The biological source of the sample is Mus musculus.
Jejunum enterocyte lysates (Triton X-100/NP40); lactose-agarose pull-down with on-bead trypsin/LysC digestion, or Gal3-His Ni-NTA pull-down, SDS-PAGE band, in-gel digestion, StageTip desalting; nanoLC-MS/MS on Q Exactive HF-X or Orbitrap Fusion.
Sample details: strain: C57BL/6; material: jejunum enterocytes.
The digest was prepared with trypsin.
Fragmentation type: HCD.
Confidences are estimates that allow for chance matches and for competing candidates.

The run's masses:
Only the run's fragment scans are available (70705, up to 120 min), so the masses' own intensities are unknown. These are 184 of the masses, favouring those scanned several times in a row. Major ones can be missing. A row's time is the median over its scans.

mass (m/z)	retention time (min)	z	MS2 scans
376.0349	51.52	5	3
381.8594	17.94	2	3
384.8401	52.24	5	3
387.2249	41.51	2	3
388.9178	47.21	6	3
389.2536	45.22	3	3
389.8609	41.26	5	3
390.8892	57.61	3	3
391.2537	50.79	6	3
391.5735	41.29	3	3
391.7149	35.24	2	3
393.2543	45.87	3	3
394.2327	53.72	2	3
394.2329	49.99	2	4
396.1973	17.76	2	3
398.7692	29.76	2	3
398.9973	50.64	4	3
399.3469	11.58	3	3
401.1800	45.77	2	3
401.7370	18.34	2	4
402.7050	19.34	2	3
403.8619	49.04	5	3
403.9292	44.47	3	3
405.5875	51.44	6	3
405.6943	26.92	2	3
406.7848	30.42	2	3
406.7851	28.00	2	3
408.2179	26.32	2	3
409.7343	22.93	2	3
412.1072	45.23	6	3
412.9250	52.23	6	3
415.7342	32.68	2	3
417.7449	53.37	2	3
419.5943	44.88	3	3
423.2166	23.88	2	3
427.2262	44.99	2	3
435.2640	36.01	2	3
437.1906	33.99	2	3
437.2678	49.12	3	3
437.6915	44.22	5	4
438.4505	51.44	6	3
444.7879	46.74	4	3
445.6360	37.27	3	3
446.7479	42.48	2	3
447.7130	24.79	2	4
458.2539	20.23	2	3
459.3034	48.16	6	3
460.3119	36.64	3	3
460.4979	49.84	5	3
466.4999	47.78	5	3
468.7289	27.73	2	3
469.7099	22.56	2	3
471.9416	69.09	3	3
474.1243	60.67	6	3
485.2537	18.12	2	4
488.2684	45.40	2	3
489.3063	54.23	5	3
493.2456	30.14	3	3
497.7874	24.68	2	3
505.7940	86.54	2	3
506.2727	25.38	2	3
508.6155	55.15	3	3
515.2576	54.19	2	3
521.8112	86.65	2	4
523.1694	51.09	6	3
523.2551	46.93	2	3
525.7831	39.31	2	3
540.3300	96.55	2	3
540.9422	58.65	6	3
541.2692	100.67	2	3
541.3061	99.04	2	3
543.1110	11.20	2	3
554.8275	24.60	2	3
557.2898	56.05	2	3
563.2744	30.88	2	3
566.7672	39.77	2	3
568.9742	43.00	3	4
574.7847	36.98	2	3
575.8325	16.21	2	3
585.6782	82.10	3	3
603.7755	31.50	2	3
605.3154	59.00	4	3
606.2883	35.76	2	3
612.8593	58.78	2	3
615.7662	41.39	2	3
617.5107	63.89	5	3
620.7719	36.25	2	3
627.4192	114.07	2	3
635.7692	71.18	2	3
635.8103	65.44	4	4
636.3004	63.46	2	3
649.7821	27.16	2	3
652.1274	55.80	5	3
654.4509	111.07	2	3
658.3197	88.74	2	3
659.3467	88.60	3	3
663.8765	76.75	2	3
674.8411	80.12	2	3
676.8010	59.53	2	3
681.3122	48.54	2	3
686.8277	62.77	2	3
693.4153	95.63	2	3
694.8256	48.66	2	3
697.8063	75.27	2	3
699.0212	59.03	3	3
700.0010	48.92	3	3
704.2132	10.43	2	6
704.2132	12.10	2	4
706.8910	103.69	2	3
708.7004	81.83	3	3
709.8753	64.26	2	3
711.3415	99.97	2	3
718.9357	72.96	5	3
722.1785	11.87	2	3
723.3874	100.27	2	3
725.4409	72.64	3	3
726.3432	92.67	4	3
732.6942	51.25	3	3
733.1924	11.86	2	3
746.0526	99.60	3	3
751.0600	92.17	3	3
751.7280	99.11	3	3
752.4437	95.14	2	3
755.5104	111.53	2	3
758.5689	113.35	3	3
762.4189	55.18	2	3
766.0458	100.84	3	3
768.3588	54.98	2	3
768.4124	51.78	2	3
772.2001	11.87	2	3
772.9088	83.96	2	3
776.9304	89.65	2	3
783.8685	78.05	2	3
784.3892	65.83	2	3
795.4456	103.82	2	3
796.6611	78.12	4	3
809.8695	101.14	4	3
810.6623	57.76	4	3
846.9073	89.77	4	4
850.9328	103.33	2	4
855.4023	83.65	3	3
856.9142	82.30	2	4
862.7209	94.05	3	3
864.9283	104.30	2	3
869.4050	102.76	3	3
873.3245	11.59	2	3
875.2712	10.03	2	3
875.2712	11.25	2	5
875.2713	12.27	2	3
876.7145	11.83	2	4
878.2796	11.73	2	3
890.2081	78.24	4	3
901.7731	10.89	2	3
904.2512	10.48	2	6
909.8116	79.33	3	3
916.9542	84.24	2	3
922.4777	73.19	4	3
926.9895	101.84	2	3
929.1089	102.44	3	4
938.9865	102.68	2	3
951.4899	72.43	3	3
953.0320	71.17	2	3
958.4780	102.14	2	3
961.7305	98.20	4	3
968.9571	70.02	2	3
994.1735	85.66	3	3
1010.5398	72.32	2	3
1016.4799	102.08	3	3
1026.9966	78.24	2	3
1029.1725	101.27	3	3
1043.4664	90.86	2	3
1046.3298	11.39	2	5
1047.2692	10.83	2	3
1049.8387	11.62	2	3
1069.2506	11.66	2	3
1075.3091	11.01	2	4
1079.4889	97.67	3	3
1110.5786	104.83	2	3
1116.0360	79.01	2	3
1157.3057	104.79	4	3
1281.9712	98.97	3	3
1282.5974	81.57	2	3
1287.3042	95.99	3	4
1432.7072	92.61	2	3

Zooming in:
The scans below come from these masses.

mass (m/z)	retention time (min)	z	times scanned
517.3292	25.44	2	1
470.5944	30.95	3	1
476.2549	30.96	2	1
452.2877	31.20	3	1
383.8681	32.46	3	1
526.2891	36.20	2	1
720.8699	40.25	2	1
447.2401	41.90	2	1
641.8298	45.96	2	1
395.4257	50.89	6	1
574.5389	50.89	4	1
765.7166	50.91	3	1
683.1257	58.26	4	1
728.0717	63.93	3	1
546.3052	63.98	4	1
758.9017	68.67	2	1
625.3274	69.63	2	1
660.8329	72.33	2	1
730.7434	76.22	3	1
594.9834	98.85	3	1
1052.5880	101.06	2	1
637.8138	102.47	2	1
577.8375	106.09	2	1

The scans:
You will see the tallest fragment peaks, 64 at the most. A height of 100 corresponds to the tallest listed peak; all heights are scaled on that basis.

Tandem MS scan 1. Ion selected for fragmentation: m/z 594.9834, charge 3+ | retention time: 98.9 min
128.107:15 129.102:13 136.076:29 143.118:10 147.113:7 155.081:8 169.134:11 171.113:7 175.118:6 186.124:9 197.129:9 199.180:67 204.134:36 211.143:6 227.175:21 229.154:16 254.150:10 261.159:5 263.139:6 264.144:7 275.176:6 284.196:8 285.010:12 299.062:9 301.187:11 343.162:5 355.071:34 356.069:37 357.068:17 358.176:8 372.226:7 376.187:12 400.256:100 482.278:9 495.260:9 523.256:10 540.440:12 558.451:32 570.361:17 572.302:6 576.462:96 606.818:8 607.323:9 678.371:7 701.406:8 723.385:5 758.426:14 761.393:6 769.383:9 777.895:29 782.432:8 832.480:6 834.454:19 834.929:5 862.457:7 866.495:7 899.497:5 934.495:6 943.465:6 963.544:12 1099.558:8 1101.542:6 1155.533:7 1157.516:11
Interpretation: not identified

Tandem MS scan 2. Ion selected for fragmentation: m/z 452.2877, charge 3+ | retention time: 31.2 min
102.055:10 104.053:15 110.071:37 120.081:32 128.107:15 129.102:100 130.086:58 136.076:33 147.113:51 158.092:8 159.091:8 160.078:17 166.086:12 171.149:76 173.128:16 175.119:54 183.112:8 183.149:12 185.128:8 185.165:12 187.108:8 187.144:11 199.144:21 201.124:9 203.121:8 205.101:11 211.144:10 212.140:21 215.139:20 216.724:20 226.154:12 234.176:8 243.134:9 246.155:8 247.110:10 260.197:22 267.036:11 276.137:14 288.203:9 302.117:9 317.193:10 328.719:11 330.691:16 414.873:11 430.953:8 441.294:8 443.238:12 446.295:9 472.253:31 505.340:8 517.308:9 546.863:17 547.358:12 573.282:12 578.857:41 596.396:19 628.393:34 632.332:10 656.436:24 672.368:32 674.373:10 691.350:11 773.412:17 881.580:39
Interpretation: VVM(+15.99)KPKPLSVLK, very high
Assignments:
102.055 10 n/a
104.053 15 imm. M
110.071 37 n/a
120.081 32 n/a
128.107 15 n/a
129.102 100 y1-18
130.086 58 y1-17
136.076 33 n/a
147.113 51 y1
158.092 8 n/a
159.091 8 n/a
160.078 17 n/a
166.086 12 n/a
171.149 76 a2
173.128 16 n/a
175.119 54 n/a
183.112 8 n/a
183.149 12 n/a
185.128 8 n/a
185.165 12 n/a
187.108 8 n/a
187.144 11 n/a
199.144 21 b2
201.124 9 n/a
203.121 8 n/a
205.101 11 n/a
211.144 10 n/a
212.140 21 n/a
215.139 20 y4-17^2
216.724 20 n/a
226.154 12 n/a
234.176 8 n/a
243.134 9 n/a
246.155 8 n/a
247.110 10 n/a
260.197 22 y2
267.036 11 n/a
276.137 14 n/a
288.203 9 n/a
302.117 9 n/a
317.193 10 n/a
328.719 11 y6^2
330.691 16 n/a
414.873 11 n/a
430.953 8 prec-64^3
441.294 8 y8^2
443.238 12 n/a
446.295 9 y4
472.253 31 n/a
505.340 8 y9^2
517.308 9 n/a
546.863 17 y10-64^2
547.358 12 n/a
573.282 12 n/a
578.857 41 y10^2
596.396 19 y11-64^2
628.393 34 y11^2
632.332 10 n/a
656.436 24 y6
672.368 32 n/a
674.373 10 n/a
691.350 11 n/a
773.412 17 n/a
881.580 39 y8

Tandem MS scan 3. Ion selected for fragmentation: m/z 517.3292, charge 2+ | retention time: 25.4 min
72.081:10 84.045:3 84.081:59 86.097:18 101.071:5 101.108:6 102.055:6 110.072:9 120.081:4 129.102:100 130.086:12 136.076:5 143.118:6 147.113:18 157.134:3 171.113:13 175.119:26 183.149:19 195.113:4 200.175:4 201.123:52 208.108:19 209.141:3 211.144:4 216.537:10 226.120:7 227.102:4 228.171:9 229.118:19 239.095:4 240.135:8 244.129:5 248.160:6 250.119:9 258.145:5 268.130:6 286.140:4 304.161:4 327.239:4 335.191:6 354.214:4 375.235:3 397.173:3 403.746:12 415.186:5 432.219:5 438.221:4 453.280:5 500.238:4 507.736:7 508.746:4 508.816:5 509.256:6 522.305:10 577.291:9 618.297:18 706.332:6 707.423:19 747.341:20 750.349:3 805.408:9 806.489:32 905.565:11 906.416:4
Interpretation: KVVGKFSIR, very high
Assignments:
72.081 10 imm. V
84.045 3 n/a
84.081 59 imm. K-17
86.097 18 imm. L/I
101.071 5 n/a
101.108 6 a1
102.055 6 n/a
110.072 9 n/a
120.081 4 imm. F
129.102 100 n/a
130.086 12 n/a
136.076 5 n/a
143.118 6 n/a
147.113 18 n/a
157.134 3 n/a
171.113 13 n/a
175.119 26 y1
183.149 19 n/a
195.113 4 n/a
200.175 4 a2
201.123 52 n/a
208.108 19 n/a
209.141 3 n/a
211.144 4 b2-17
216.537 10 n/a
226.120 7 n/a
227.102 4 n/a
228.171 9 b2
229.118 19 n/a
239.095 4 n/a
240.135 8 n/a
244.129 5 n/a
248.160 6 n/a
250.119 9 n/a
258.145 5 n/a
268.130 6 n/a
286.140 4 n/a
304.161 4 n/a
327.239 4 b3
335.191 6 n/a
354.214 4 y6^2
375.235 3 y3
397.173 3 n/a
403.746 12 y7^2
415.186 5 n/a
432.219 5 n/a
438.221 4 n/a
453.280 5 y8^2
500.238 4 n/a
507.736 7 n/a
508.746 4 n/a
508.816 5 prec-17^2
509.256 6 n/a
522.305 10 y4
577.291 9 n/a
618.297 18 n/a
706.332 6 n/a
707.423 19 y6
747.341 20 n/a
750.349 3 n/a
805.408 9 n/a
806.489 32 y7
905.565 11 y8
906.416 4 n/a

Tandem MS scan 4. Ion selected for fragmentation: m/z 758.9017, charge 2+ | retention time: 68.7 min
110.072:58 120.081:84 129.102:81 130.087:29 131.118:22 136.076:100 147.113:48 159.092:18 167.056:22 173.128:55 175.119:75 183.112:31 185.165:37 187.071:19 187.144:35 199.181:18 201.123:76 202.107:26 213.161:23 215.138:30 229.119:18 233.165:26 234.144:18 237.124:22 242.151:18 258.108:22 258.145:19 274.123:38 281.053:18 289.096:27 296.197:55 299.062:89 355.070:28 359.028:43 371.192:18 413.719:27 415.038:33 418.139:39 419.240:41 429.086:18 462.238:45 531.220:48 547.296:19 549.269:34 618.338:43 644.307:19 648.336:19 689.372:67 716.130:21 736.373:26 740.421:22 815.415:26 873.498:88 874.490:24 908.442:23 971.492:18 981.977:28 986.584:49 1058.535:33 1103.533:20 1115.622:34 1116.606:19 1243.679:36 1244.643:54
Interpretation: IC(+57.02)QELIAAAQPFR, very high
Assignments:
110.072 58 n/a
120.081 84 imm. F
129.102 81 n/a
130.087 29 n/a
131.118 22 n/a
136.076 100 n/a
147.113 48 n/a
159.092 18 n/a
167.056 22 n/a
173.128 55 n/a
175.119 75 y1
183.112 31 n/a
185.165 37 n/a
187.071 19 n/a
187.144 35 n/a
199.181 18 n/a
201.123 76 n/a
202.107 26 n/a
213.161 23 n/a
215.138 30 n/a
229.119 18 n/a
233.165 26 n/a
234.144 18 n/a
237.124 22 n/a
242.151 18 n/a
258.108 22 n/a
258.145 19 n/a
274.123 38 b2
281.053 18 n/a
289.096 27 n/a
296.197 55 n/a
299.062 89 n/a
355.070 28 n/a
359.028 43 n/a
371.192 18 int(QEL)
413.719 27 n/a
415.038 33 n/a
418.139 39 int(C(+57.02)QE)
419.240 41 y3
429.086 18 n/a
462.238 45 n/a
531.220 48 b4
547.296 19 y4
549.269 34 n/a
618.338 43 y5
644.307 19 b5
648.336 19 n/a
689.372 67 y6
716.130 21 n/a
736.373 26 n/a
740.421 22 n/a
815.415 26 n/a
873.498 88 y8
874.490 24 n/a
908.442 23 n/a
971.492 18 n/a
981.977 28 n/a
986.584 49 y9
1058.535 33 n/a
1103.533 20 n/a
1115.622 34 y10
1116.606 19 n/a
1243.679 36 y11
1244.643 54 n/a
Probably co-isolated: VTIFGESAGGISVSSHVVSPMSK, 3+, precursor 759.39. Ions: 147.113 y1, 201.123 b2, 234.144 y2, 462.238 y4, 549.269 y5, 648.336 y6, 971.492 y9, 1058.535 y10

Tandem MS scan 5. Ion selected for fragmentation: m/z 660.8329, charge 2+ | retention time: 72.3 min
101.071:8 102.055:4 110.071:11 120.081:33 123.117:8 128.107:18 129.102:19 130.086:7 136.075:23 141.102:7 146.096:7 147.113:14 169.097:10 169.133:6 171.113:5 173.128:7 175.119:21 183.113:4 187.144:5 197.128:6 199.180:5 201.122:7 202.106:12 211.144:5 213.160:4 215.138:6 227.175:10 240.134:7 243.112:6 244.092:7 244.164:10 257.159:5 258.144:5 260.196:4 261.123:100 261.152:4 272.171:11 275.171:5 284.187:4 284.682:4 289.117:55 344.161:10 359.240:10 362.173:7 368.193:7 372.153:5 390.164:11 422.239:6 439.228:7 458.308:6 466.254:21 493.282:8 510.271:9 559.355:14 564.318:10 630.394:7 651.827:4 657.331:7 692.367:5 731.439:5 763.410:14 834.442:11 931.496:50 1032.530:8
Interpretation: (+26.02)-DFTPAAQAAFQK, moderate
Assignments:
101.071 8 imm. Q
102.055 4 n/a
110.071 11 n/a
120.081 33 imm. F
123.117 8 n/a
128.107 18 n/a
129.102 19 y1-18
130.086 7 y1-17
136.075 23 n/a
141.102 7 int(PA-28)
146.096 7 n/a
147.113 14 y1
169.097 10 int(PA)
169.133 6 n/a
171.113 5 n/a
173.128 7 n/a
175.119 21 n/a
183.113 4 n/a
187.144 5 n/a
197.128 6 n/a
199.180 5 n/a
201.122 7 n/a
202.106 12 n/a
211.144 5 n/a
213.160 4 n/a
215.138 6 n/a
227.175 10 n/a
240.134 7 int(PAA)
243.112 6 n/a
244.092 7 n/a
244.164 10 n/a
257.159 5 y2-18
258.144 5 y2-17
260.196 4 n/a
261.123 100 a2
261.152 4 n/a
272.171 11 n/a
275.171 5 y2
284.187 4 n/a
284.682 4 n/a
289.117 55 b2
344.161 10 n/a
359.240 10 n/a
362.173 7 a3
368.193 7 int(PAAQ)
372.153 5 b3-18
390.164 11 b3
422.239 6 y3
439.228 7 int(PAAQA)
458.308 6 n/a
466.254 21 y9^2
493.282 8 y4
510.271 9 n/a
559.355 14 n/a
564.318 10 y5
630.394 7 n/a
651.827 4 prec-18^2
657.331 7 n/a
692.367 5 y6
731.439 5 n/a
763.410 14 y7
834.442 11 y8
931.496 50 y9
1032.530 8 y10

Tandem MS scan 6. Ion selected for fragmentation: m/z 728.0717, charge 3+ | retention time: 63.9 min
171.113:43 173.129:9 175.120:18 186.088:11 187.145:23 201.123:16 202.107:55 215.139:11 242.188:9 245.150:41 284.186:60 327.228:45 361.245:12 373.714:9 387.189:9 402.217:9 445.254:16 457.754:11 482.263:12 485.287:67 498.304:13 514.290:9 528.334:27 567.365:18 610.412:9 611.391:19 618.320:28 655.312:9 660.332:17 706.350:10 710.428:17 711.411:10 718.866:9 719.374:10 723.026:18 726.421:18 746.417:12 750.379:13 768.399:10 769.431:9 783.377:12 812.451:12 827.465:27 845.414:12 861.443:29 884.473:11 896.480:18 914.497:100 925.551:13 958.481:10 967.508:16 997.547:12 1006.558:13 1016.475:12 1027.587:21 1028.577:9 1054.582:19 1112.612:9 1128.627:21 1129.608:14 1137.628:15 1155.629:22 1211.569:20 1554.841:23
Interpretation: AVESLKPSIETLSTDLHTIK, very high
Assignments:
171.113 43 b2
173.129 9 n/a
175.120 18 n/a
186.088 11 n/a
187.145 23 n/a
201.123 16 n/a
202.107 55 n/a
215.139 11 n/a
242.188 9 y2-18
245.150 41 n/a
284.186 60 n/a
327.228 45 n/a
361.245 12 y3
373.714 9 n/a
387.189 9 b4
402.217 9 n/a
445.254 16 n/a
457.754 11 y8^2
482.263 12 b5-18
485.287 67 n/a
498.304 13 y4
514.290 9 y9^2
528.334 27 n/a
567.365 18 n/a
610.412 9 n/a
611.391 19 y5
618.320 28 n/a
655.312 9 n/a
660.332 17 n/a
706.350 10 n/a
710.428 17 n/a
711.411 10 n/a
718.866 9 n/a
719.374 10 n/a
723.026 18 n/a
726.421 18 y6
746.417 12 n/a
750.379 13 n/a
768.399 10 n/a
769.431 9 n/a
783.377 12 n/a
812.451 12 b8
827.465 27 y7
845.414 12 n/a
861.443 29 n/a
884.473 11 n/a
896.480 18 y8-18
914.497 100 y8
925.551 13 n/a
958.481 10 n/a
967.508 16 n/a
997.547 12 y18-18^2
1006.558 13 y18^2
1016.475 12 n/a
1027.587 21 y9
1028.577 9 n/a
1054.582 19 b10
1112.612 9 n/a
1128.627 21 y10
1129.608 14 n/a
1137.628 15 b11-18
1155.629 22 b11
1211.569 20 n/a
1554.841 23 y14

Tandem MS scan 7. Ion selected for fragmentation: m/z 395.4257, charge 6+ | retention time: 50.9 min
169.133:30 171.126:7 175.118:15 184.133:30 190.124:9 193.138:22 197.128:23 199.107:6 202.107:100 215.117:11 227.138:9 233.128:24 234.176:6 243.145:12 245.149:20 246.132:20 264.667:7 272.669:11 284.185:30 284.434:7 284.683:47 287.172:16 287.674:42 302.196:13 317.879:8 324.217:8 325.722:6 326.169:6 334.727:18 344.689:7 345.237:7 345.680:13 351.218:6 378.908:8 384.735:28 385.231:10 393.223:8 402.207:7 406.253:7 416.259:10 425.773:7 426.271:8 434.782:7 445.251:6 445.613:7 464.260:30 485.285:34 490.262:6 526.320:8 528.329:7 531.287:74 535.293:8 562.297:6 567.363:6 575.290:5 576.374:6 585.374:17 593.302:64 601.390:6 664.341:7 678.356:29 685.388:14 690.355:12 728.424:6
Interpretation: no reliable match

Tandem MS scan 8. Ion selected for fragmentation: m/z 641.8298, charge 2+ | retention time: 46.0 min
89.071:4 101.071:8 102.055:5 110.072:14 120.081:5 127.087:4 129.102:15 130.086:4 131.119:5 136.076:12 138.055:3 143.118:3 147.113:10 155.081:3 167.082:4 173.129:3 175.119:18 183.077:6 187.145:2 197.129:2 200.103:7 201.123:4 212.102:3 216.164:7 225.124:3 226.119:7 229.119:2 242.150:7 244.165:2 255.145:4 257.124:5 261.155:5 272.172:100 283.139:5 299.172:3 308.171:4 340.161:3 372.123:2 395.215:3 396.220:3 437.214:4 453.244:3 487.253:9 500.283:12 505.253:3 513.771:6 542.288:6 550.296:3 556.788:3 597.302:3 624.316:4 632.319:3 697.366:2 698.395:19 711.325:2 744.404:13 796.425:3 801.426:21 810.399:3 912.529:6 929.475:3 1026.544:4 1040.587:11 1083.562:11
Interpretation: AQGPQGPFPVER, very high
Assignments:
89.071 4 n/a
101.071 8 imm. Q
102.055 5 imm. E
110.072 14 n/a
120.081 5 imm. F
127.087 4 n/a
129.102 15 n/a
130.086 4 n/a
131.119 5 n/a
136.076 12 n/a
138.055 3 n/a
143.118 3 n/a
147.113 10 n/a
155.081 3 n/a
167.082 4 n/a
173.129 3 n/a
175.119 18 y1
183.077 6 b2-17
187.145 2 n/a
197.129 2 n/a
200.103 7 b2
201.123 4 n/a
212.102 3 n/a
216.164 7 n/a
225.124 3 n/a
226.119 7 n/a
229.119 2 n/a
242.150 7 n/a
244.165 2 n/a
255.145 4 n/a
257.124 5 b3
261.155 5 n/a
272.172 100 n/a
283.139 5 int(QGP)
299.172 3 n/a
308.171 4 n/a
340.161 3 int(GPQG)
372.123 2 n/a
395.215 3 n/a
396.220 3 n/a
437.214 4 n/a
453.244 3 n/a
487.253 9 n/a
500.283 12 y4
505.253 3 y9-17^2
513.771 6 y9^2
542.288 6 y10^2
550.296 3 n/a
556.788 3 n/a
597.302 3 y11-18^2
624.316 4 int(PQGPFP)
632.319 3 n/a
697.366 2 n/a
698.395 19 n/a
711.325 2 n/a
744.404 13 y6
796.425 3 n/a
801.426 21 y7
810.399 3 n/a
912.529 6 n/a
929.475 3 y8
1026.544 4 y9
1040.587 11 n/a
1083.562 11 y10
Probably co-isolated: GIHELFVPENK, 2+, precursor 641.84. Ions: 147.113 y1, 261.155 y2, 308.171 b3, 437.214 b4, 487.253 y4, 550.296 b5, 697.366 b6

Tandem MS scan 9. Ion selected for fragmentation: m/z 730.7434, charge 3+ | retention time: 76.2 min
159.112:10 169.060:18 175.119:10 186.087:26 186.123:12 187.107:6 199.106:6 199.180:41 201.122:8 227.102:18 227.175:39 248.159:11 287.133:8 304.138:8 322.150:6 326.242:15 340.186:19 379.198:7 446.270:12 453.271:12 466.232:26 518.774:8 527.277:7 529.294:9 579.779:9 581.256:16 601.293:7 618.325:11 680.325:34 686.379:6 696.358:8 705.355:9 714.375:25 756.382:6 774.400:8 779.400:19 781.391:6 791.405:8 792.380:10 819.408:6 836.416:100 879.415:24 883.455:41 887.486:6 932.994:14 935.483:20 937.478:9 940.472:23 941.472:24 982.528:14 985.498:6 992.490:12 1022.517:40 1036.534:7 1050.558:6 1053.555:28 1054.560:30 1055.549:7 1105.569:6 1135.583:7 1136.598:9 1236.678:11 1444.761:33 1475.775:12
Interpretation: ILVVPSHPELLLSSSGDGTLR, very high
Assignments:
159.112 10 n/a
169.060 18 n/a
175.119 10 y1
186.087 26 n/a
186.123 12 y3-18^2
187.107 6 n/a
199.106 6 n/a
199.180 41 a2
201.122 8 n/a
227.102 18 n/a
227.175 39 b2
248.159 11 n/a
287.133 8 n/a
304.138 8 int(PSH-18)
322.150 6 int(PSH)
326.242 15 b3
340.186 19 int(PEL)
379.198 7 n/a
446.270 12 y4
453.271 12 int(PELL)
466.232 26 n/a
518.774 8 n/a
527.277 7 n/a
529.294 9 n/a
579.779 9 n/a
581.256 16 n/a
601.293 7 y6-17
618.325 11 y6
680.325 34 n/a
686.379 6 n/a
696.358 8 n/a
705.355 9 y7
714.375 25 y14-17^2
756.382 6 n/a
774.400 8 n/a
779.400 19 n/a
781.391 6 n/a
791.405 8 y15^2
792.380 10 y8
819.408 6 n/a
836.416 100 n/a
879.415 24 y9
883.455 41 y17^2
887.486 6 n/a
932.994 14 y18^2
935.483 20 n/a
937.478 9 n/a
940.472 23 n/a
941.472 24 n/a
982.528 14 y19^2
985.498 6 n/a
992.490 12 y10
1022.517 40 n/a
1036.534 7 n/a
1050.558 6 n/a
1053.555 28 n/a
1054.560 30 n/a
1055.549 7 n/a
1105.569 6 y11
1135.583 7 n/a
1136.598 9 n/a
1236.678 11 n/a
1444.761 33 y14
1475.775 12 n/a

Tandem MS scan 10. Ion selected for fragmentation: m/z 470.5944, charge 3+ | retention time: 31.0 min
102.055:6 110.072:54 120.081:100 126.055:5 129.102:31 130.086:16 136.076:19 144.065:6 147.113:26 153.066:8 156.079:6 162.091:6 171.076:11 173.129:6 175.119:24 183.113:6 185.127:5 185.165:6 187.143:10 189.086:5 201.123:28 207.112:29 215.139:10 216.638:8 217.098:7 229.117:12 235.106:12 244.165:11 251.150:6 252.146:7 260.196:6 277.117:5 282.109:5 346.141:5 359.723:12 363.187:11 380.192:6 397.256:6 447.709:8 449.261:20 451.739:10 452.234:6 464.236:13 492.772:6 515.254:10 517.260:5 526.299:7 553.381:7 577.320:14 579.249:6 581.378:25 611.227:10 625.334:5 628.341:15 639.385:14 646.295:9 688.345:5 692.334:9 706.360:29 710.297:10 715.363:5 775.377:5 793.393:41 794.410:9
Interpretation: RLTPLHLEM(+15.99)QR, high
Assignments:
102.055 6 imm. E
110.072 54 imm. H
120.081 100 n/a
126.055 5 n/a
129.102 31 n/a
130.086 16 n/a
136.076 19 n/a
144.065 6 n/a
147.113 26 n/a
153.066 8 n/a
156.079 6 n/a
162.091 6 n/a
171.076 11 n/a
173.129 6 n/a
175.119 24 y1
183.113 6 n/a
185.127 5 n/a
185.165 6 n/a
187.143 10 n/a
189.086 5 n/a
201.123 28 n/a
207.112 29 n/a
215.139 10 n/a
216.638 8 n/a
217.098 7 y3-17^2
229.117 12 n/a
235.106 12 n/a
244.165 11 n/a
251.150 6 n/a
252.146 7 n/a
260.196 6 n/a
277.117 5 n/a
282.109 5 n/a
346.141 5 n/a
359.723 12 b6^2
363.187 11 n/a
380.192 6 n/a
397.256 6 n/a
447.709 8 n/a
449.261 20 prec-64^3
451.739 10 n/a
452.234 6 n/a
464.236 13 n/a
492.772 6 n/a
515.254 10 y4-64
517.260 5 n/a
526.299 7 n/a
553.381 7 a5
577.320 14 n/a
579.249 6 y4
581.378 25 b5
611.227 10 n/a
625.334 5 n/a
628.341 15 y5-64
639.385 14 n/a
646.295 9 n/a
688.345 5 n/a
692.334 9 y5
706.360 29 n/a
710.297 10 n/a
715.363 5 n/a
775.377 5 n/a
793.393 41 n/a
794.410 9 n/a
Probably co-isolated: FSELTSEK, 2+, precursor 470.73. Ions: 147.113 y1, 235.106 b2, 363.187 y3, 464.236 y4, 577.320 y5, 706.360 y6, 793.393 y7

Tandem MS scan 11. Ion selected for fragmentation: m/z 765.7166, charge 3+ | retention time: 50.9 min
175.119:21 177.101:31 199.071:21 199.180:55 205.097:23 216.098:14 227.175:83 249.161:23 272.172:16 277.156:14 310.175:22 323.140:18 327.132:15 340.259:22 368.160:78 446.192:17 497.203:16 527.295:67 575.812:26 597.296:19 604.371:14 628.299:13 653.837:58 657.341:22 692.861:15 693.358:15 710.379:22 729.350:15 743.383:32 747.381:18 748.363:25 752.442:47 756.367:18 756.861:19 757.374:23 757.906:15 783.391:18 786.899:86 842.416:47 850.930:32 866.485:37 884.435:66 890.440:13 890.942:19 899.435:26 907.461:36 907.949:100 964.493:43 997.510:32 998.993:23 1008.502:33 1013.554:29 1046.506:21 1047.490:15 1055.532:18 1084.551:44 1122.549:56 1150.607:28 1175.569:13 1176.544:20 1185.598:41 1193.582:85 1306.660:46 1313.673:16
Interpretation: GFYLNQSTAYHFNPKPASPR, very high
Assignments:
175.119 21 y1
177.101 31 a2
199.071 21 n/a
199.180 55 n/a
205.097 23 b2
216.098 14 int(QS)
227.175 83 n/a
249.161 23 int(YL-28)
272.172 16 y2
277.156 14 int(YL)
310.175 22 n/a
323.140 18 n/a
327.132 15 n/a
340.259 22 n/a
368.160 78 b3
446.192 17 n/a
497.203 16 n/a
527.295 67 y5
575.812 26 y10^2
597.296 19 n/a
604.371 14 n/a
628.299 13 n/a
653.837 58 n/a
657.341 22 y11^2
692.861 15 y12^2
693.358 15 y12^2+i
710.379 22 n/a
729.350 15 n/a
743.383 32 y13^2
747.381 18 n/a
748.363 25 n/a
752.442 47 y7
756.367 18 n/a
756.861 19 n/a
757.374 23 n/a
757.906 15 n/a
783.391 18 n/a
786.899 86 y14^2
842.416 47 y15-17^2
850.930 32 y15^2
866.485 37 y8
884.435 66 n/a
890.440 13 n/a
890.942 19 n/a
899.435 26 y16-17^2
907.461 36 n/a
907.949 100 y16^2
964.493 43 y17^2
997.510 32 n/a
998.993 23 n/a
1008.502 33 n/a
1013.554 29 y9
1046.506 21 n/a
1047.490 15 n/a
1055.532 18 n/a
1084.551 44 n/a
1122.549 56 n/a
1150.607 28 y10
1175.569 13 n/a
1176.544 20 n/a
1185.598 41 n/a
1193.582 85 n/a
1306.660 46 n/a
1313.673 16 y11

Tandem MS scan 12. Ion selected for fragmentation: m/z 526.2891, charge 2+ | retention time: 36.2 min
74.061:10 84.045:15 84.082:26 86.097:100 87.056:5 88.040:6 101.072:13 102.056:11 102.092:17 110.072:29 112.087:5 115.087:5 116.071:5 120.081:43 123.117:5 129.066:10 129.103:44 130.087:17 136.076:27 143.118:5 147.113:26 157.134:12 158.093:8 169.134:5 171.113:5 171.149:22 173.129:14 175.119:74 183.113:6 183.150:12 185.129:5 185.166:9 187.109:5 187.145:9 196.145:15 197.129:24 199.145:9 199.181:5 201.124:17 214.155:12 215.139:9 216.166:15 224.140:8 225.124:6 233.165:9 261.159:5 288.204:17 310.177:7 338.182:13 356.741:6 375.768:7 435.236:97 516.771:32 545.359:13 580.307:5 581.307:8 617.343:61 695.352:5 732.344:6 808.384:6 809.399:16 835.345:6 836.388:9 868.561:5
Interpretation: VVFRDPYR, low
Assignments:
74.061 10 n/a
84.045 15 n/a
84.082 26 n/a
86.097 100 n/a
87.056 5 n/a
88.040 6 imm. D
101.072 13 n/a
102.056 11 n/a
102.092 17 n/a
110.072 29 n/a
112.087 5 imm. R-17
115.087 5 n/a
116.071 5 n/a
120.081 43 imm. F
123.117 5 n/a
129.066 10 n/a
129.103 44 n/a
130.087 17 n/a
136.076 27 imm. Y
143.118 5 n/a
147.113 26 n/a
157.134 12 n/a
158.093 8 y1-17
169.134 5 n/a
171.113 5 n/a
171.149 22 a2
173.129 14 n/a
175.119 74 y1
183.113 6 n/a
183.150 12 n/a
185.129 5 n/a
185.166 9 n/a
187.109 5 n/a
187.145 9 n/a
196.145 15 n/a
197.129 24 n/a
199.145 9 b2
199.181 5 n/a
201.124 17 n/a
214.155 12 n/a
215.139 9 n/a
216.166 15 n/a
224.140 8 n/a
225.124 6 n/a
233.165 9 n/a
261.159 5 n/a
288.204 17 n/a
310.177 7 n/a
338.182 13 y2
356.741 6 n/a
375.768 7 n/a
435.236 97 y3
516.771 32 n/a
545.359 13 n/a
580.307 5 n/a
581.307 8 n/a
617.343 61 b5
695.352 5 n/a
732.344 6 n/a
808.384 6 n/a
809.399 16 n/a
835.345 6 n/a
836.388 9 n/a
868.561 5 n/a

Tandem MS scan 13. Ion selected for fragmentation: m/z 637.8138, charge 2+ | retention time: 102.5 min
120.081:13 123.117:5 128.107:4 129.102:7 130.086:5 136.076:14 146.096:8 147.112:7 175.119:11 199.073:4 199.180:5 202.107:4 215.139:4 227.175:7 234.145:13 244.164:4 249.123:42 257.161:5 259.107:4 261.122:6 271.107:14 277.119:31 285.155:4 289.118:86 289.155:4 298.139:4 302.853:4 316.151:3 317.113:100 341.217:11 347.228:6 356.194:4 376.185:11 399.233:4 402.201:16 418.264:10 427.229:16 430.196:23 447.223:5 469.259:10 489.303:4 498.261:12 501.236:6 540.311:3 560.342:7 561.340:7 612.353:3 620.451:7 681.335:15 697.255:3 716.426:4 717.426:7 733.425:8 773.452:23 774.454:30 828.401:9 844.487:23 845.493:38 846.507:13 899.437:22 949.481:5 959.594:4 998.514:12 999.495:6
Interpretation: (+42.01)-AYVAFPDFFR, moderate
Assignments:
120.081 13 imm. F
123.117 5 n/a
128.107 4 n/a
129.102 7 n/a
130.086 5 n/a
136.076 14 imm. Y
146.096 8 n/a
147.112 7 n/a
175.119 11 y1
199.073 4 n/a
199.180 5 n/a
202.107 4 n/a
215.139 4 n/a
227.175 7 n/a
234.145 13 n/a
244.164 4 n/a
249.123 42 a2
257.161 5 n/a
259.107 4 b2-18
261.122 6 n/a
271.107 14 n/a
277.119 31 b2
285.155 4 n/a
289.118 86 n/a
289.155 4 n/a
298.139 4 n/a
302.853 4 n/a
316.151 3 n/a
317.113 100 n/a
341.217 11 n/a
347.228 6 n/a
356.194 4 n/a
376.185 11 b3
399.233 4 n/a
402.201 16 n/a
418.264 10 n/a
427.229 16 n/a
430.196 23 n/a
447.223 5 b4
469.259 10 y3
489.303 4 n/a
498.261 12 n/a
501.236 6 n/a
540.311 3 n/a
560.342 7 n/a
561.340 7 n/a
612.353 3 n/a
620.451 7 n/a
681.335 15 y5
697.255 3 n/a
716.426 4 n/a
717.426 7 n/a
733.425 8 n/a
773.452 23 n/a
774.454 30 n/a
828.401 9 y6
844.487 23 n/a
845.493 38 n/a
846.507 13 n/a
899.437 22 y7
949.481 5 n/a
959.594 4 n/a
998.514 12 y8
999.495 6 n/a

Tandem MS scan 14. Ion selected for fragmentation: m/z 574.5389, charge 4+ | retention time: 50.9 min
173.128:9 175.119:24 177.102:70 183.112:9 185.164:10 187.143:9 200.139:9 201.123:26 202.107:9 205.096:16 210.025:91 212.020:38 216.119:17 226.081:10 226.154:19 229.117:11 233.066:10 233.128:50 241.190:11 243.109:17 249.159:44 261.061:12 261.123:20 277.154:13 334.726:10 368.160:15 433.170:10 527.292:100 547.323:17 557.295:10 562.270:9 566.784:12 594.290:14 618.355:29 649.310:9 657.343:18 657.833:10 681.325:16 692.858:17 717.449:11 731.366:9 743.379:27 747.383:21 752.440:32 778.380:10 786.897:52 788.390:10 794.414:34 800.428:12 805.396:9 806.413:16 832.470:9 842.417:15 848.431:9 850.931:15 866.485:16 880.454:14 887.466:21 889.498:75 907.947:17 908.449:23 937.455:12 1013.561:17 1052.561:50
The same neutral mass as scan 11, in a different charge state and at about the same time. Shared peaks include scan 11's y8, y9, y11^2, y12^2, y13^2, y14^2, y15^2 and y16^2.
Interpretation: GFYLNQSTAYHFNPKPASPR, very high
Assignments:
173.128 9 n/a
175.119 24 y1
177.102 70 a2
183.112 9 n/a
185.164 10 n/a
187.143 9 n/a
200.139 9 n/a
201.123 26 n/a
202.107 9 n/a
205.096 16 b2
210.025 91 n/a
212.020 38 n/a
216.119 17 n/a
226.081 10 n/a
226.154 19 n/a
229.117 11 n/a
233.066 10 n/a
233.128 50 n/a
241.190 11 n/a
243.109 17 n/a
249.159 44 n/a
261.061 12 n/a
261.123 20 n/a
277.154 13 n/a
334.726 10 n/a
368.160 15 b3
433.170 10 n/a
527.292 100 y5
547.323 17 n/a
557.295 10 n/a
562.270 9 n/a
566.784 12 n/a
594.290 14 n/a
618.355 29 n/a
649.310 9 n/a
657.343 18 y11^2
657.833 10 n/a
681.325 16 n/a
692.858 17 y12^2
717.449 11 n/a
731.366 9 n/a
743.379 27 y13^2
747.383 21 n/a
752.440 32 y7
778.380 10 y14-17^2
786.897 52 y14^2
788.390 10 n/a
794.414 34 n/a
800.428 12 n/a
805.396 9 n/a
806.413 16 n/a
832.470 9 n/a
842.417 15 y15-17^2
848.431 9 n/a
850.931 15 y15^2
866.485 16 y8
880.454 14 n/a
887.466 21 n/a
889.498 75 n/a
907.947 17 y16^2
908.449 23 y16^2+i
937.455 12 n/a
1013.561 17 y9
1052.561 50 n/a

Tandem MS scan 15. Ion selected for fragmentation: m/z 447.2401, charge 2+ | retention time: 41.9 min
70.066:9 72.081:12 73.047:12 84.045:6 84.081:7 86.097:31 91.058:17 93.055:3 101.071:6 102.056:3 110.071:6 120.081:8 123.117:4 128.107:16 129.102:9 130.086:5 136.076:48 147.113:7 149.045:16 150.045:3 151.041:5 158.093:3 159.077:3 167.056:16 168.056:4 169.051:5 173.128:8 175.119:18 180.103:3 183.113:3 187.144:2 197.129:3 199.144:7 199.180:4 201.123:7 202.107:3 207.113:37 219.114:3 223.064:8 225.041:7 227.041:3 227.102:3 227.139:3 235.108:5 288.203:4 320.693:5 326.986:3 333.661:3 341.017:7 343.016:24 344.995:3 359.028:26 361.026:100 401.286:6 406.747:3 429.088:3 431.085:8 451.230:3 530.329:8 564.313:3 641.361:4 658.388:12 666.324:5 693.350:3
Interpretation: VTFEELR, low
Assignments:
70.066 9 n/a
72.081 12 imm. V
73.047 12 n/a
84.045 6 imm. E-18
84.081 7 n/a
86.097 31 imm. L/I
91.058 17 n/a
93.055 3 n/a
101.071 6 n/a
102.056 3 imm. E
110.071 6 n/a
120.081 8 imm. F
123.117 4 n/a
128.107 16 n/a
129.102 9 n/a
130.086 5 n/a
136.076 48 n/a
147.113 7 n/a
149.045 16 n/a
150.045 3 n/a
151.041 5 n/a
158.093 3 y1-17
159.077 3 n/a
167.056 16 n/a
168.056 4 n/a
169.051 5 n/a
173.128 8 a2
175.119 18 y1
180.103 3 n/a
183.113 3 b2-18
187.144 2 n/a
197.129 3 n/a
199.144 7 n/a
199.180 4 n/a
201.123 7 b2
202.107 3 n/a
207.113 37 n/a
219.114 3 n/a
223.064 8 n/a
225.041 7 n/a
227.041 3 n/a
227.102 3 n/a
227.139 3 n/a
235.108 5 n/a
288.203 4 y2
320.693 5 n/a
326.986 3 n/a
333.661 3 n/a
341.017 7 n/a
343.016 24 n/a
344.995 3 n/a
359.028 26 n/a
361.026 100 n/a
401.286 6 n/a
406.747 3 n/a
429.088 3 n/a
431.085 8 n/a
451.230 3 n/a
530.329 8 n/a
564.313 3 n/a
641.361 4 n/a
658.388 12 n/a
666.324 5 n/a
693.350 3 y5

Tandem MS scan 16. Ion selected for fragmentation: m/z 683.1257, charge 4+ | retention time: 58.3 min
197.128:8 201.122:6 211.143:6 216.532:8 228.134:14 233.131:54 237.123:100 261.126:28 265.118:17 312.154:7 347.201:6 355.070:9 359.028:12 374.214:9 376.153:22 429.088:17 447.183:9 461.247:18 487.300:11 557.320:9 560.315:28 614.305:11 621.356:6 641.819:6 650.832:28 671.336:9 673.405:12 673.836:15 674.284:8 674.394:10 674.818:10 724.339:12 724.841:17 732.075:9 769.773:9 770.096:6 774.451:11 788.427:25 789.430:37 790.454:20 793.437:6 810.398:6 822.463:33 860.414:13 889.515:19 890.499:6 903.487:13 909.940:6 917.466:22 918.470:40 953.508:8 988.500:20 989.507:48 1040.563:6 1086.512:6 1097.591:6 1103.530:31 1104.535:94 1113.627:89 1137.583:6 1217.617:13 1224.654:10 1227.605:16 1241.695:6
Interpretation: TYSALNSSKPTPQLKPIESSILAQR, very high
Assignments:
197.128 8 n/a
201.122 6 n/a
211.143 6 n/a
216.532 8 n/a
228.134 14 n/a
233.131 54 n/a
237.123 100 a2
261.126 28 n/a
265.118 17 b2
312.154 7 n/a
347.201 6 n/a
355.070 9 n/a
359.028 12 n/a
374.214 9 y3
376.153 22 n/a
429.088 17 n/a
447.183 9 n/a
461.247 18 n/a
487.300 11 y4
557.320 9 y10^2
560.315 28 n/a
614.305 11 n/a
621.356 6 y11^2
641.819 6 n/a
650.832 28 n/a
671.336 9 n/a
673.405 12 n/a
673.836 15 n/a
674.284 8 n/a
674.394 10 n/a
674.818 10 n/a
724.339 12 n/a
724.841 17 n/a
732.075 9 y20^3
769.773 9 y21^3
770.096 6 n/a
774.451 11 y7
788.427 25 n/a
789.430 37 n/a
790.454 20 y14^2
793.437 6 y22^3
810.398 6 n/a
822.463 33 y23^3
860.414 13 n/a
889.515 19 y16^2
890.499 6 n/a
903.487 13 y8
909.940 6 n/a
917.466 22 n/a
918.470 40 n/a
953.508 8 n/a
988.500 20 n/a
989.507 48 n/a
1040.563 6 n/a
1086.512 6 n/a
1097.591 6 y20^2
1103.530 31 n/a
1104.535 94 n/a
1113.627 89 y10
1137.583 6 n/a
1217.617 13 n/a
1224.654 10 y23-17^2
1227.605 16 n/a
1241.695 6 n/a

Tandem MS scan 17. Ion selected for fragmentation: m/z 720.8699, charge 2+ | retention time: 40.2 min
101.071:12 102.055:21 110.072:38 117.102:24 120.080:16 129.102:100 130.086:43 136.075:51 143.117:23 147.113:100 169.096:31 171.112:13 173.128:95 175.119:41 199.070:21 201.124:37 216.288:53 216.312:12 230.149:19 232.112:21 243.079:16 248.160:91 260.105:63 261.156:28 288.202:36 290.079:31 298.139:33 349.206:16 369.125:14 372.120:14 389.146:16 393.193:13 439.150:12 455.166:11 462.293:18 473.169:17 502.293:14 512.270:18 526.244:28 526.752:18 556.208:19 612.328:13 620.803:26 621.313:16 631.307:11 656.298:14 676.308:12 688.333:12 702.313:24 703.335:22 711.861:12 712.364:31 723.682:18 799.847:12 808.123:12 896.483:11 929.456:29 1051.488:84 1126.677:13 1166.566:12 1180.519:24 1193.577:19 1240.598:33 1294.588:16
Interpretation: SLSEQLRDTYTK, high
Assignments:
101.071 12 imm. Q
102.055 21 imm. E
110.072 38 n/a
117.102 24 n/a
120.080 16 n/a
129.102 100 y1-18
130.086 43 y1-17
136.075 51 imm. Y
143.117 23 n/a
147.113 100 y1
169.096 31 n/a
171.112 13 n/a
173.128 95 a2
175.119 41 n/a
199.070 21 n/a
201.124 37 b2
216.288 53 n/a
216.312 12 n/a
230.149 19 y2-18
232.112 21 n/a
243.079 16 n/a
248.160 91 y2
260.105 63 n/a
261.156 28 n/a
288.202 36 n/a
290.079 31 n/a
298.139 33 n/a
349.206 16 n/a
369.125 14 n/a
372.120 14 n/a
389.146 16 n/a
393.193 13 n/a
439.150 12 n/a
455.166 11 n/a
462.293 18 n/a
473.169 17 n/a
502.293 14 n/a
512.270 18 y4
526.244 28 n/a
526.752 18 n/a
556.208 19 n/a
612.328 13 n/a
620.803 26 n/a
621.313 16 n/a
631.307 11 n/a
656.298 14 n/a
676.308 12 n/a
688.333 12 n/a
702.313 24 n/a
703.335 22 n/a
711.861 12 prec-18^2
712.364 31 n/a
723.682 18 n/a
799.847 12 n/a
808.123 12 n/a
896.483 11 y7
929.456 29 n/a
1051.488 84 n/a
1126.677 13 n/a
1166.566 12 n/a
1180.519 24 n/a
1193.577 19 b10
1240.598 33 n/a
1294.588 16 n/a

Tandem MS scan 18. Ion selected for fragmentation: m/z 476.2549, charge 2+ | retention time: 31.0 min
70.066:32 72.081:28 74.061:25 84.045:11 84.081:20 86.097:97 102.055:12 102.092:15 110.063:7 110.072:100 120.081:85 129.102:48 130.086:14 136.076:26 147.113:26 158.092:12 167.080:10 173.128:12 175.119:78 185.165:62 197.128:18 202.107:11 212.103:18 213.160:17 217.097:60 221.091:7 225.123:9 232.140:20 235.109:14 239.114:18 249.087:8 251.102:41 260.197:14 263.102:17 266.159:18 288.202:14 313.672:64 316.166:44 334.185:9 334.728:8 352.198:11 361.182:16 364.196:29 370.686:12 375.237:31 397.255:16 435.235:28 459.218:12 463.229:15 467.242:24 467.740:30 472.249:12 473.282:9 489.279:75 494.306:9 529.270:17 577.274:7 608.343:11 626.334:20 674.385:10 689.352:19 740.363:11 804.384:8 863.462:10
Interpretation: (-17.03)-QLTHNSIR, very high
Assignments:
70.066 32 n/a
72.081 28 n/a
74.061 25 imm. T
84.045 11 a1
84.081 20 n/a
86.097 97 imm. L/I
102.055 12 n/a
102.092 15 n/a
110.063 7 n/a
110.072 100 imm. H
120.081 85 n/a
129.102 48 n/a
130.086 14 n/a
136.076 26 n/a
147.113 26 n/a
158.092 12 y1-17
167.080 10 n/a
173.128 12 n/a
175.119 78 y1
185.165 62 n/a
197.128 18 a2
202.107 11 n/a
212.103 18 n/a
213.160 17 n/a
217.097 60 n/a
221.091 7 n/a
225.123 9 b2
232.140 20 n/a
235.109 14 n/a
239.114 18 int(TH)
249.087 8 n/a
251.102 41 n/a
260.197 14 n/a
263.102 17 n/a
266.159 18 n/a
288.202 14 y2
313.672 64 y5^2
316.166 44 n/a
334.185 9 int(LTH-18)
334.728 8 n/a
352.198 11 int(LTH)
361.182 16 n/a
364.196 29 y6^2
370.686 12 n/a
375.237 31 y3
397.255 16 n/a
435.235 28 a4
459.218 12 n/a
463.229 15 b4
467.242 24 prec-18^2
467.740 30 prec-17^2
472.249 12 y4-17
473.282 9 n/a
489.279 75 y4
494.306 9 n/a
529.270 17 n/a
577.274 7 b5
608.343 11 n/a
626.334 20 y5
674.385 10 n/a
689.352 19 n/a
740.363 11 n/a
804.384 8 n/a
863.462 10 n/a

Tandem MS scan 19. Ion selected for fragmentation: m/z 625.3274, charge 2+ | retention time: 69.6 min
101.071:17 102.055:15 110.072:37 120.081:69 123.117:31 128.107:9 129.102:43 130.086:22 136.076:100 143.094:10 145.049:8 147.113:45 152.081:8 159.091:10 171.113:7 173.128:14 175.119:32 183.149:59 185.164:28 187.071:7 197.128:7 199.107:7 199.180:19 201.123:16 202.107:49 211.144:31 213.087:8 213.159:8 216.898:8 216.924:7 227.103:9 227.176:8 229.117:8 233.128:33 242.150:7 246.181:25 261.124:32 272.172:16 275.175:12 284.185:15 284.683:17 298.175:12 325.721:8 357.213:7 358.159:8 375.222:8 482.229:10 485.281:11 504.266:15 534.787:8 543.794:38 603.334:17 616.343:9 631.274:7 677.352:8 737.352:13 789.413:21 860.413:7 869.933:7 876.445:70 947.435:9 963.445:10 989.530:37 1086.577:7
Interpretation: YPLSWVEEVK, very high
Assignments:
101.071 17 n/a
102.055 15 imm. E
110.072 37 n/a
120.081 69 n/a
123.117 31 n/a
128.107 9 n/a
129.102 43 y1-18
130.086 22 y1-17
136.076 100 imm. Y
143.094 10 n/a
145.049 8 n/a
147.113 45 y1
152.081 8 n/a
159.091 10 imm. W
171.113 7 n/a
173.128 14 n/a
175.119 32 n/a
183.149 59 n/a
185.164 28 n/a
187.071 7 n/a
197.128 7 n/a
199.107 7 n/a
199.180 19 n/a
201.123 16 n/a
202.107 49 n/a
211.144 31 n/a
213.087 8 n/a
213.159 8 n/a
216.898 8 n/a
216.924 7 n/a
227.103 9 n/a
227.176 8 n/a
229.117 8 n/a
233.128 33 a2
242.150 7 n/a
246.181 25 y2
261.124 32 b2
272.172 16 n/a
275.175 12 n/a
284.185 15 n/a
284.683 17 n/a
298.175 12 int(PLS)
325.721 8 n/a
357.213 7 y3-18
358.159 8 int(VEE)
375.222 8 y3
482.229 10 n/a
485.281 11 n/a
504.266 15 y4
534.787 8 y9-18^2
543.794 38 y9^2
603.334 17 y5
616.343 9 n/a
631.274 7 n/a
677.352 8 n/a
737.352 13 n/a
789.413 21 y6
860.413 7 n/a
869.933 7 n/a
876.445 70 y7
947.435 9 n/a
963.445 10 n/a
989.530 37 y8
1086.577 7 y9

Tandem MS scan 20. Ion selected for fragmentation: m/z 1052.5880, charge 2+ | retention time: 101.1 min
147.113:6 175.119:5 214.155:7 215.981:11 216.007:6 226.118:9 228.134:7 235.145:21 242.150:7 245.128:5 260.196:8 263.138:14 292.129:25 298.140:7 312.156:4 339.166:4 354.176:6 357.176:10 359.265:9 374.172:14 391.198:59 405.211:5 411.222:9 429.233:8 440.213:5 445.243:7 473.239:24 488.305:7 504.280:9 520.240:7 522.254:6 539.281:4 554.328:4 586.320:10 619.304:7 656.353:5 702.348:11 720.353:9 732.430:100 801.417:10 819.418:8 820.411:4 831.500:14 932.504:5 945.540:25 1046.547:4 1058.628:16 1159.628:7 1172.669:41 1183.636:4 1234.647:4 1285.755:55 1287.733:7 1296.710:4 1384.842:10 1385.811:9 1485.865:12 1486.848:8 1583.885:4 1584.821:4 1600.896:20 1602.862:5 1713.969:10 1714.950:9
Interpretation: VYQIDTVINLNVPFEVIK, very high
Assignments:
147.113 6 y1
175.119 5 n/a
214.155 7 int(QI-28)
215.981 11 n/a
216.007 6 n/a
226.118 9 n/a
228.134 7 int(IN)
235.145 21 a2
242.150 7 int(QI)
245.128 5 b2-18
260.196 8 y2
263.138 14 b2
292.129 25 int(YQ)
298.140 7 n/a
312.156 4 n/a
339.166 4 n/a
354.176 6 n/a
357.176 10 int(QID)
359.265 9 y3
374.172 14 b3-17
391.198 59 b3
405.211 5 int(YQI)
411.222 9 n/a
429.233 8 int(IDTV)
440.213 5 n/a
445.243 7 n/a
473.239 24 int(VPFE)
488.305 7 y4
504.280 9 b4
520.240 7 int(YQID)
522.254 6 n/a
539.281 4 n/a
554.328 4 n/a
586.320 10 int(PFEVI)
619.304 7 b5
656.353 5 n/a
702.348 11 b6-18
720.353 9 b6
732.430 100 y6
801.417 10 b7-18
819.418 8 b7
820.411 4 n/a
831.500 14 y7
932.504 5 b8
945.540 25 y8
1046.547 4 b9
1058.628 16 y9
1159.628 7 b10
1172.669 41 y10
1183.636 4 n/a
1234.647 4 n/a
1285.755 55 y11
1287.733 7 n/a
1296.710 4 n/a
1384.842 10 n/a
1385.811 9 n/a
1485.865 12 y13
1486.848 8 n/a
1583.885 4 y14-17
1584.821 4 n/a
1600.896 20 y14
1602.862 5 n/a
1713.969 10 y15
1714.950 9 n/a

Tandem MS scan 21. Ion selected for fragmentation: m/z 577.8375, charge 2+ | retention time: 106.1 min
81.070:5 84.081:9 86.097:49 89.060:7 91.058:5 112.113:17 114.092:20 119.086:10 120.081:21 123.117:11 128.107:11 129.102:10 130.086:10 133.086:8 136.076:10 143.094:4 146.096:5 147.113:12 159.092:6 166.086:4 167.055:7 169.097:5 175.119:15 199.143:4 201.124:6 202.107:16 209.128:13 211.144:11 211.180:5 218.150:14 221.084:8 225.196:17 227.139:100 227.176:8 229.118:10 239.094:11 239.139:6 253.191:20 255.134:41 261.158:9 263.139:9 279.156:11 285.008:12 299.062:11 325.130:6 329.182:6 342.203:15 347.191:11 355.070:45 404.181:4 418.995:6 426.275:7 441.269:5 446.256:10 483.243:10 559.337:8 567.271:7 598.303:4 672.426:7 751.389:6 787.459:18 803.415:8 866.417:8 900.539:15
Interpretation: (+26.02)-DLLDLLVEAK, high
Assignments:
81.070 5 n/a
84.081 9 imm. K-17
86.097 49 imm. L/I
89.060 7 n/a
91.058 5 n/a
112.113 17 n/a
114.092 20 n/a
119.086 10 n/a
120.081 21 n/a
123.117 11 n/a
128.107 11 n/a
129.102 10 y1-18
130.086 10 y1-17
133.086 8 n/a
136.076 10 n/a
143.094 4 n/a
146.096 5 n/a
147.113 12 y1
159.092 6 n/a
166.086 4 n/a
167.055 7 n/a
169.097 5 n/a
175.119 15 n/a
199.143 4 n/a
201.124 6 y2-17
202.107 16 n/a
209.128 13 n/a
211.144 11 n/a
211.180 5 n/a
218.150 14 y2
221.084 8 n/a
225.196 17 n/a
227.139 100 a2
227.176 8 n/a
229.118 10 n/a
239.094 11 n/a
239.139 6 n/a
253.191 20 n/a
255.134 41 b2
261.158 9 n/a
263.139 9 n/a
279.156 11 n/a
285.008 12 n/a
299.062 11 n/a
325.130 6 n/a
329.182 6 y3-18
342.203 15 int(LLD)
347.191 11 y3
355.070 45 n/a
404.181 4 n/a
418.995 6 n/a
426.275 7 n/a
441.269 5 int(DLLV)
446.256 10 y4
483.243 10 b4
559.337 8 y5
567.271 7 n/a
598.303 4 n/a
672.426 7 y6
751.389 6 n/a
787.459 18 y7
803.415 8 n/a
866.417 8 n/a
900.539 15 y8

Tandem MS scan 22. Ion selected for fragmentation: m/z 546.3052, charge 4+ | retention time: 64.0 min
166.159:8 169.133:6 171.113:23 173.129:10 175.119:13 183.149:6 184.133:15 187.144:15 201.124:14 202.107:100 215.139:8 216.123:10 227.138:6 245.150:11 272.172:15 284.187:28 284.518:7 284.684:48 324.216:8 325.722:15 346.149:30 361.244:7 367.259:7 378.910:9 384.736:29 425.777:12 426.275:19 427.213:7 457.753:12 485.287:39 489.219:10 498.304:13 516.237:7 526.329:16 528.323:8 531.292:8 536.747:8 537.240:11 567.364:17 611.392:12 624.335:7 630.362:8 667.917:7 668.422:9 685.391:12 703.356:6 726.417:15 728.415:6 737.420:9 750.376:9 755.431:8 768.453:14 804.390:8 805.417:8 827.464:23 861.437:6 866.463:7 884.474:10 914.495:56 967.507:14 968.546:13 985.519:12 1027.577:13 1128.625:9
Same neutral mass as scan 6, at another charge and at about the same time. Recurring here: that scan's y4, y5, y6, y7, y8, y8^2, y9 and y10.
Interpretation: AVESLKPSIETLSTDLHTIK, high
Assignments:
166.159 8 n/a
169.133 6 n/a
171.113 23 b2
173.129 10 n/a
175.119 13 n/a
183.149 6 n/a
184.133 15 n/a
187.144 15 n/a
201.124 14 n/a
202.107 100 n/a
215.139 8 n/a
216.123 10 n/a
227.138 6 n/a
245.150 11 n/a
272.172 15 n/a
284.187 28 n/a
284.518 7 n/a
284.684 48 n/a
324.216 8 n/a
325.722 15 n/a
346.149 30 n/a
361.244 7 y3
367.259 7 n/a
378.910 9 n/a
384.736 29 n/a
425.777 12 n/a
426.275 19 n/a
427.213 7 n/a
457.753 12 y8^2
485.287 39 n/a
489.219 10 n/a
498.304 13 y4
516.237 7 n/a
526.329 16 n/a
528.323 8 n/a
531.292 8 n/a
536.747 8 n/a
537.240 11 n/a
567.364 17 n/a
611.392 12 y5
624.335 7 n/a
630.362 8 n/a
667.917 7 n/a
668.422 9 n/a
685.391 12 n/a
703.356 6 n/a
726.417 15 y6
728.415 6 n/a
737.420 9 n/a
750.376 9 n/a
755.431 8 n/a
768.453 14 n/a
804.390 8 n/a
805.417 8 n/a
827.464 23 y7
861.437 6 n/a
866.463 7 n/a
884.474 10 n/a
914.495 56 y8
967.507 14 n/a
968.546 13 n/a
985.519 12 n/a
1027.577 13 y9
1128.625 9 y10

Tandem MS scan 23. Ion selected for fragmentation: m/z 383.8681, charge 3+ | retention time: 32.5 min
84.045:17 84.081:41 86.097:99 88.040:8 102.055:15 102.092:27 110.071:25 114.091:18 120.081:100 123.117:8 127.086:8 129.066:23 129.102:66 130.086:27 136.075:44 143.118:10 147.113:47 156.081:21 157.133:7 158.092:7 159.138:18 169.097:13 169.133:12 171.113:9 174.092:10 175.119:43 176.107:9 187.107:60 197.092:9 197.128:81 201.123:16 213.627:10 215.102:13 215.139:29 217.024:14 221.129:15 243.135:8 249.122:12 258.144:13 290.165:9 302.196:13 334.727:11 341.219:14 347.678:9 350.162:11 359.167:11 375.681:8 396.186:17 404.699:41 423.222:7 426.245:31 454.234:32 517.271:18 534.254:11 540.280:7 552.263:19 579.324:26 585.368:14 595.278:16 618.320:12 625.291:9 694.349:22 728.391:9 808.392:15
Interpretation: EIVNDFREK, very high
Assignments:
84.045 17 imm. E-18
84.081 41 imm. K-17
86.097 99 imm. L/I
88.040 8 imm. D
102.055 15 a1
102.092 27 n/a
110.071 25 n/a
114.091 18 n/a
120.081 100 imm. F
123.117 8 n/a
127.086 8 n/a
129.066 23 n/a
129.102 66 y1-18
130.086 27 y1-17
136.075 44 n/a
143.118 10 n/a
147.113 47 y1
156.081 21 n/a
157.133 7 n/a
158.092 7 n/a
159.138 18 n/a
169.097 13 n/a
169.133 12 n/a
171.113 9 n/a
174.092 10 n/a
175.119 43 n/a
176.107 9 n/a
187.107 60 n/a
197.092 9 n/a
197.128 81 n/a
201.123 16 n/a
213.627 10 n/a
215.102 13 n/a
215.139 29 a2
217.024 14 n/a
221.129 15 n/a
243.135 8 b2
249.122 12 n/a
258.144 13 y2-18
290.165 9 y4^2
302.196 13 n/a
334.727 11 n/a
341.219 14 n/a
347.678 9 y5^2
350.162 11 n/a
359.167 11 n/a
375.681 8 n/a
396.186 17 y6-17^2
404.699 41 y6^2
423.222 7 n/a
426.245 31 n/a
454.234 32 y7^2
517.271 18 n/a
534.254 11 n/a
540.280 7 n/a
552.263 19 n/a
579.324 26 y4
585.368 14 n/a
595.278 16 n/a
618.320 12 n/a
625.291 9 n/a
694.349 22 y5
728.391 9 n/a
808.392 15 y6

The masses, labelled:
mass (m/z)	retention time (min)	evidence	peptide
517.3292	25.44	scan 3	KVVGKFSIR
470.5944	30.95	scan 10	RLTPLHLEM(+15.99)QR
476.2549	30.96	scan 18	(-17.03)-QLTHNSIR
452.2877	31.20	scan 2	VVM(+15.99)KPKPLSVLK
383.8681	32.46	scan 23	EIVNDFREK
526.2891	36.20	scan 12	VVFRDPYR (only a guess)
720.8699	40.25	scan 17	SLSEQLRDTYTK
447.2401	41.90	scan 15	VTFEELR (uncertain)
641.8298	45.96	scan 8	AQGPQGPFPVER
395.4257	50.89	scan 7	not assigned
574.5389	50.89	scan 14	GFYLNQSTAYHFNPKPASPR
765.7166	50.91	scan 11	GFYLNQSTAYHFNPKPASPR
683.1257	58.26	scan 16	TYSALNSSKPTPQLKPIESSILAQR
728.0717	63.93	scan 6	AVESLKPSIETLSTDLHTIK
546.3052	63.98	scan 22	AVESLKPSIETLSTDLHTIK
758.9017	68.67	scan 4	IC(+57.02)QELIAAAQPFR
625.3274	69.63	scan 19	YPLSWVEEVK
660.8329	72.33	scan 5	(+26.02)-DFTPAAQAAFQK (uncertain)
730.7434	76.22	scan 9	ILVVPSHPELLLSSSGDGTLR
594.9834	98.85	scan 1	not assigned
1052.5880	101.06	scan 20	VYQIDTVINLNVPFEVIK
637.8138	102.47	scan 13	(+42.01)-AYVAFPDFFR (uncertain)
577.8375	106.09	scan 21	(+26.02)-DLLDLLVEAK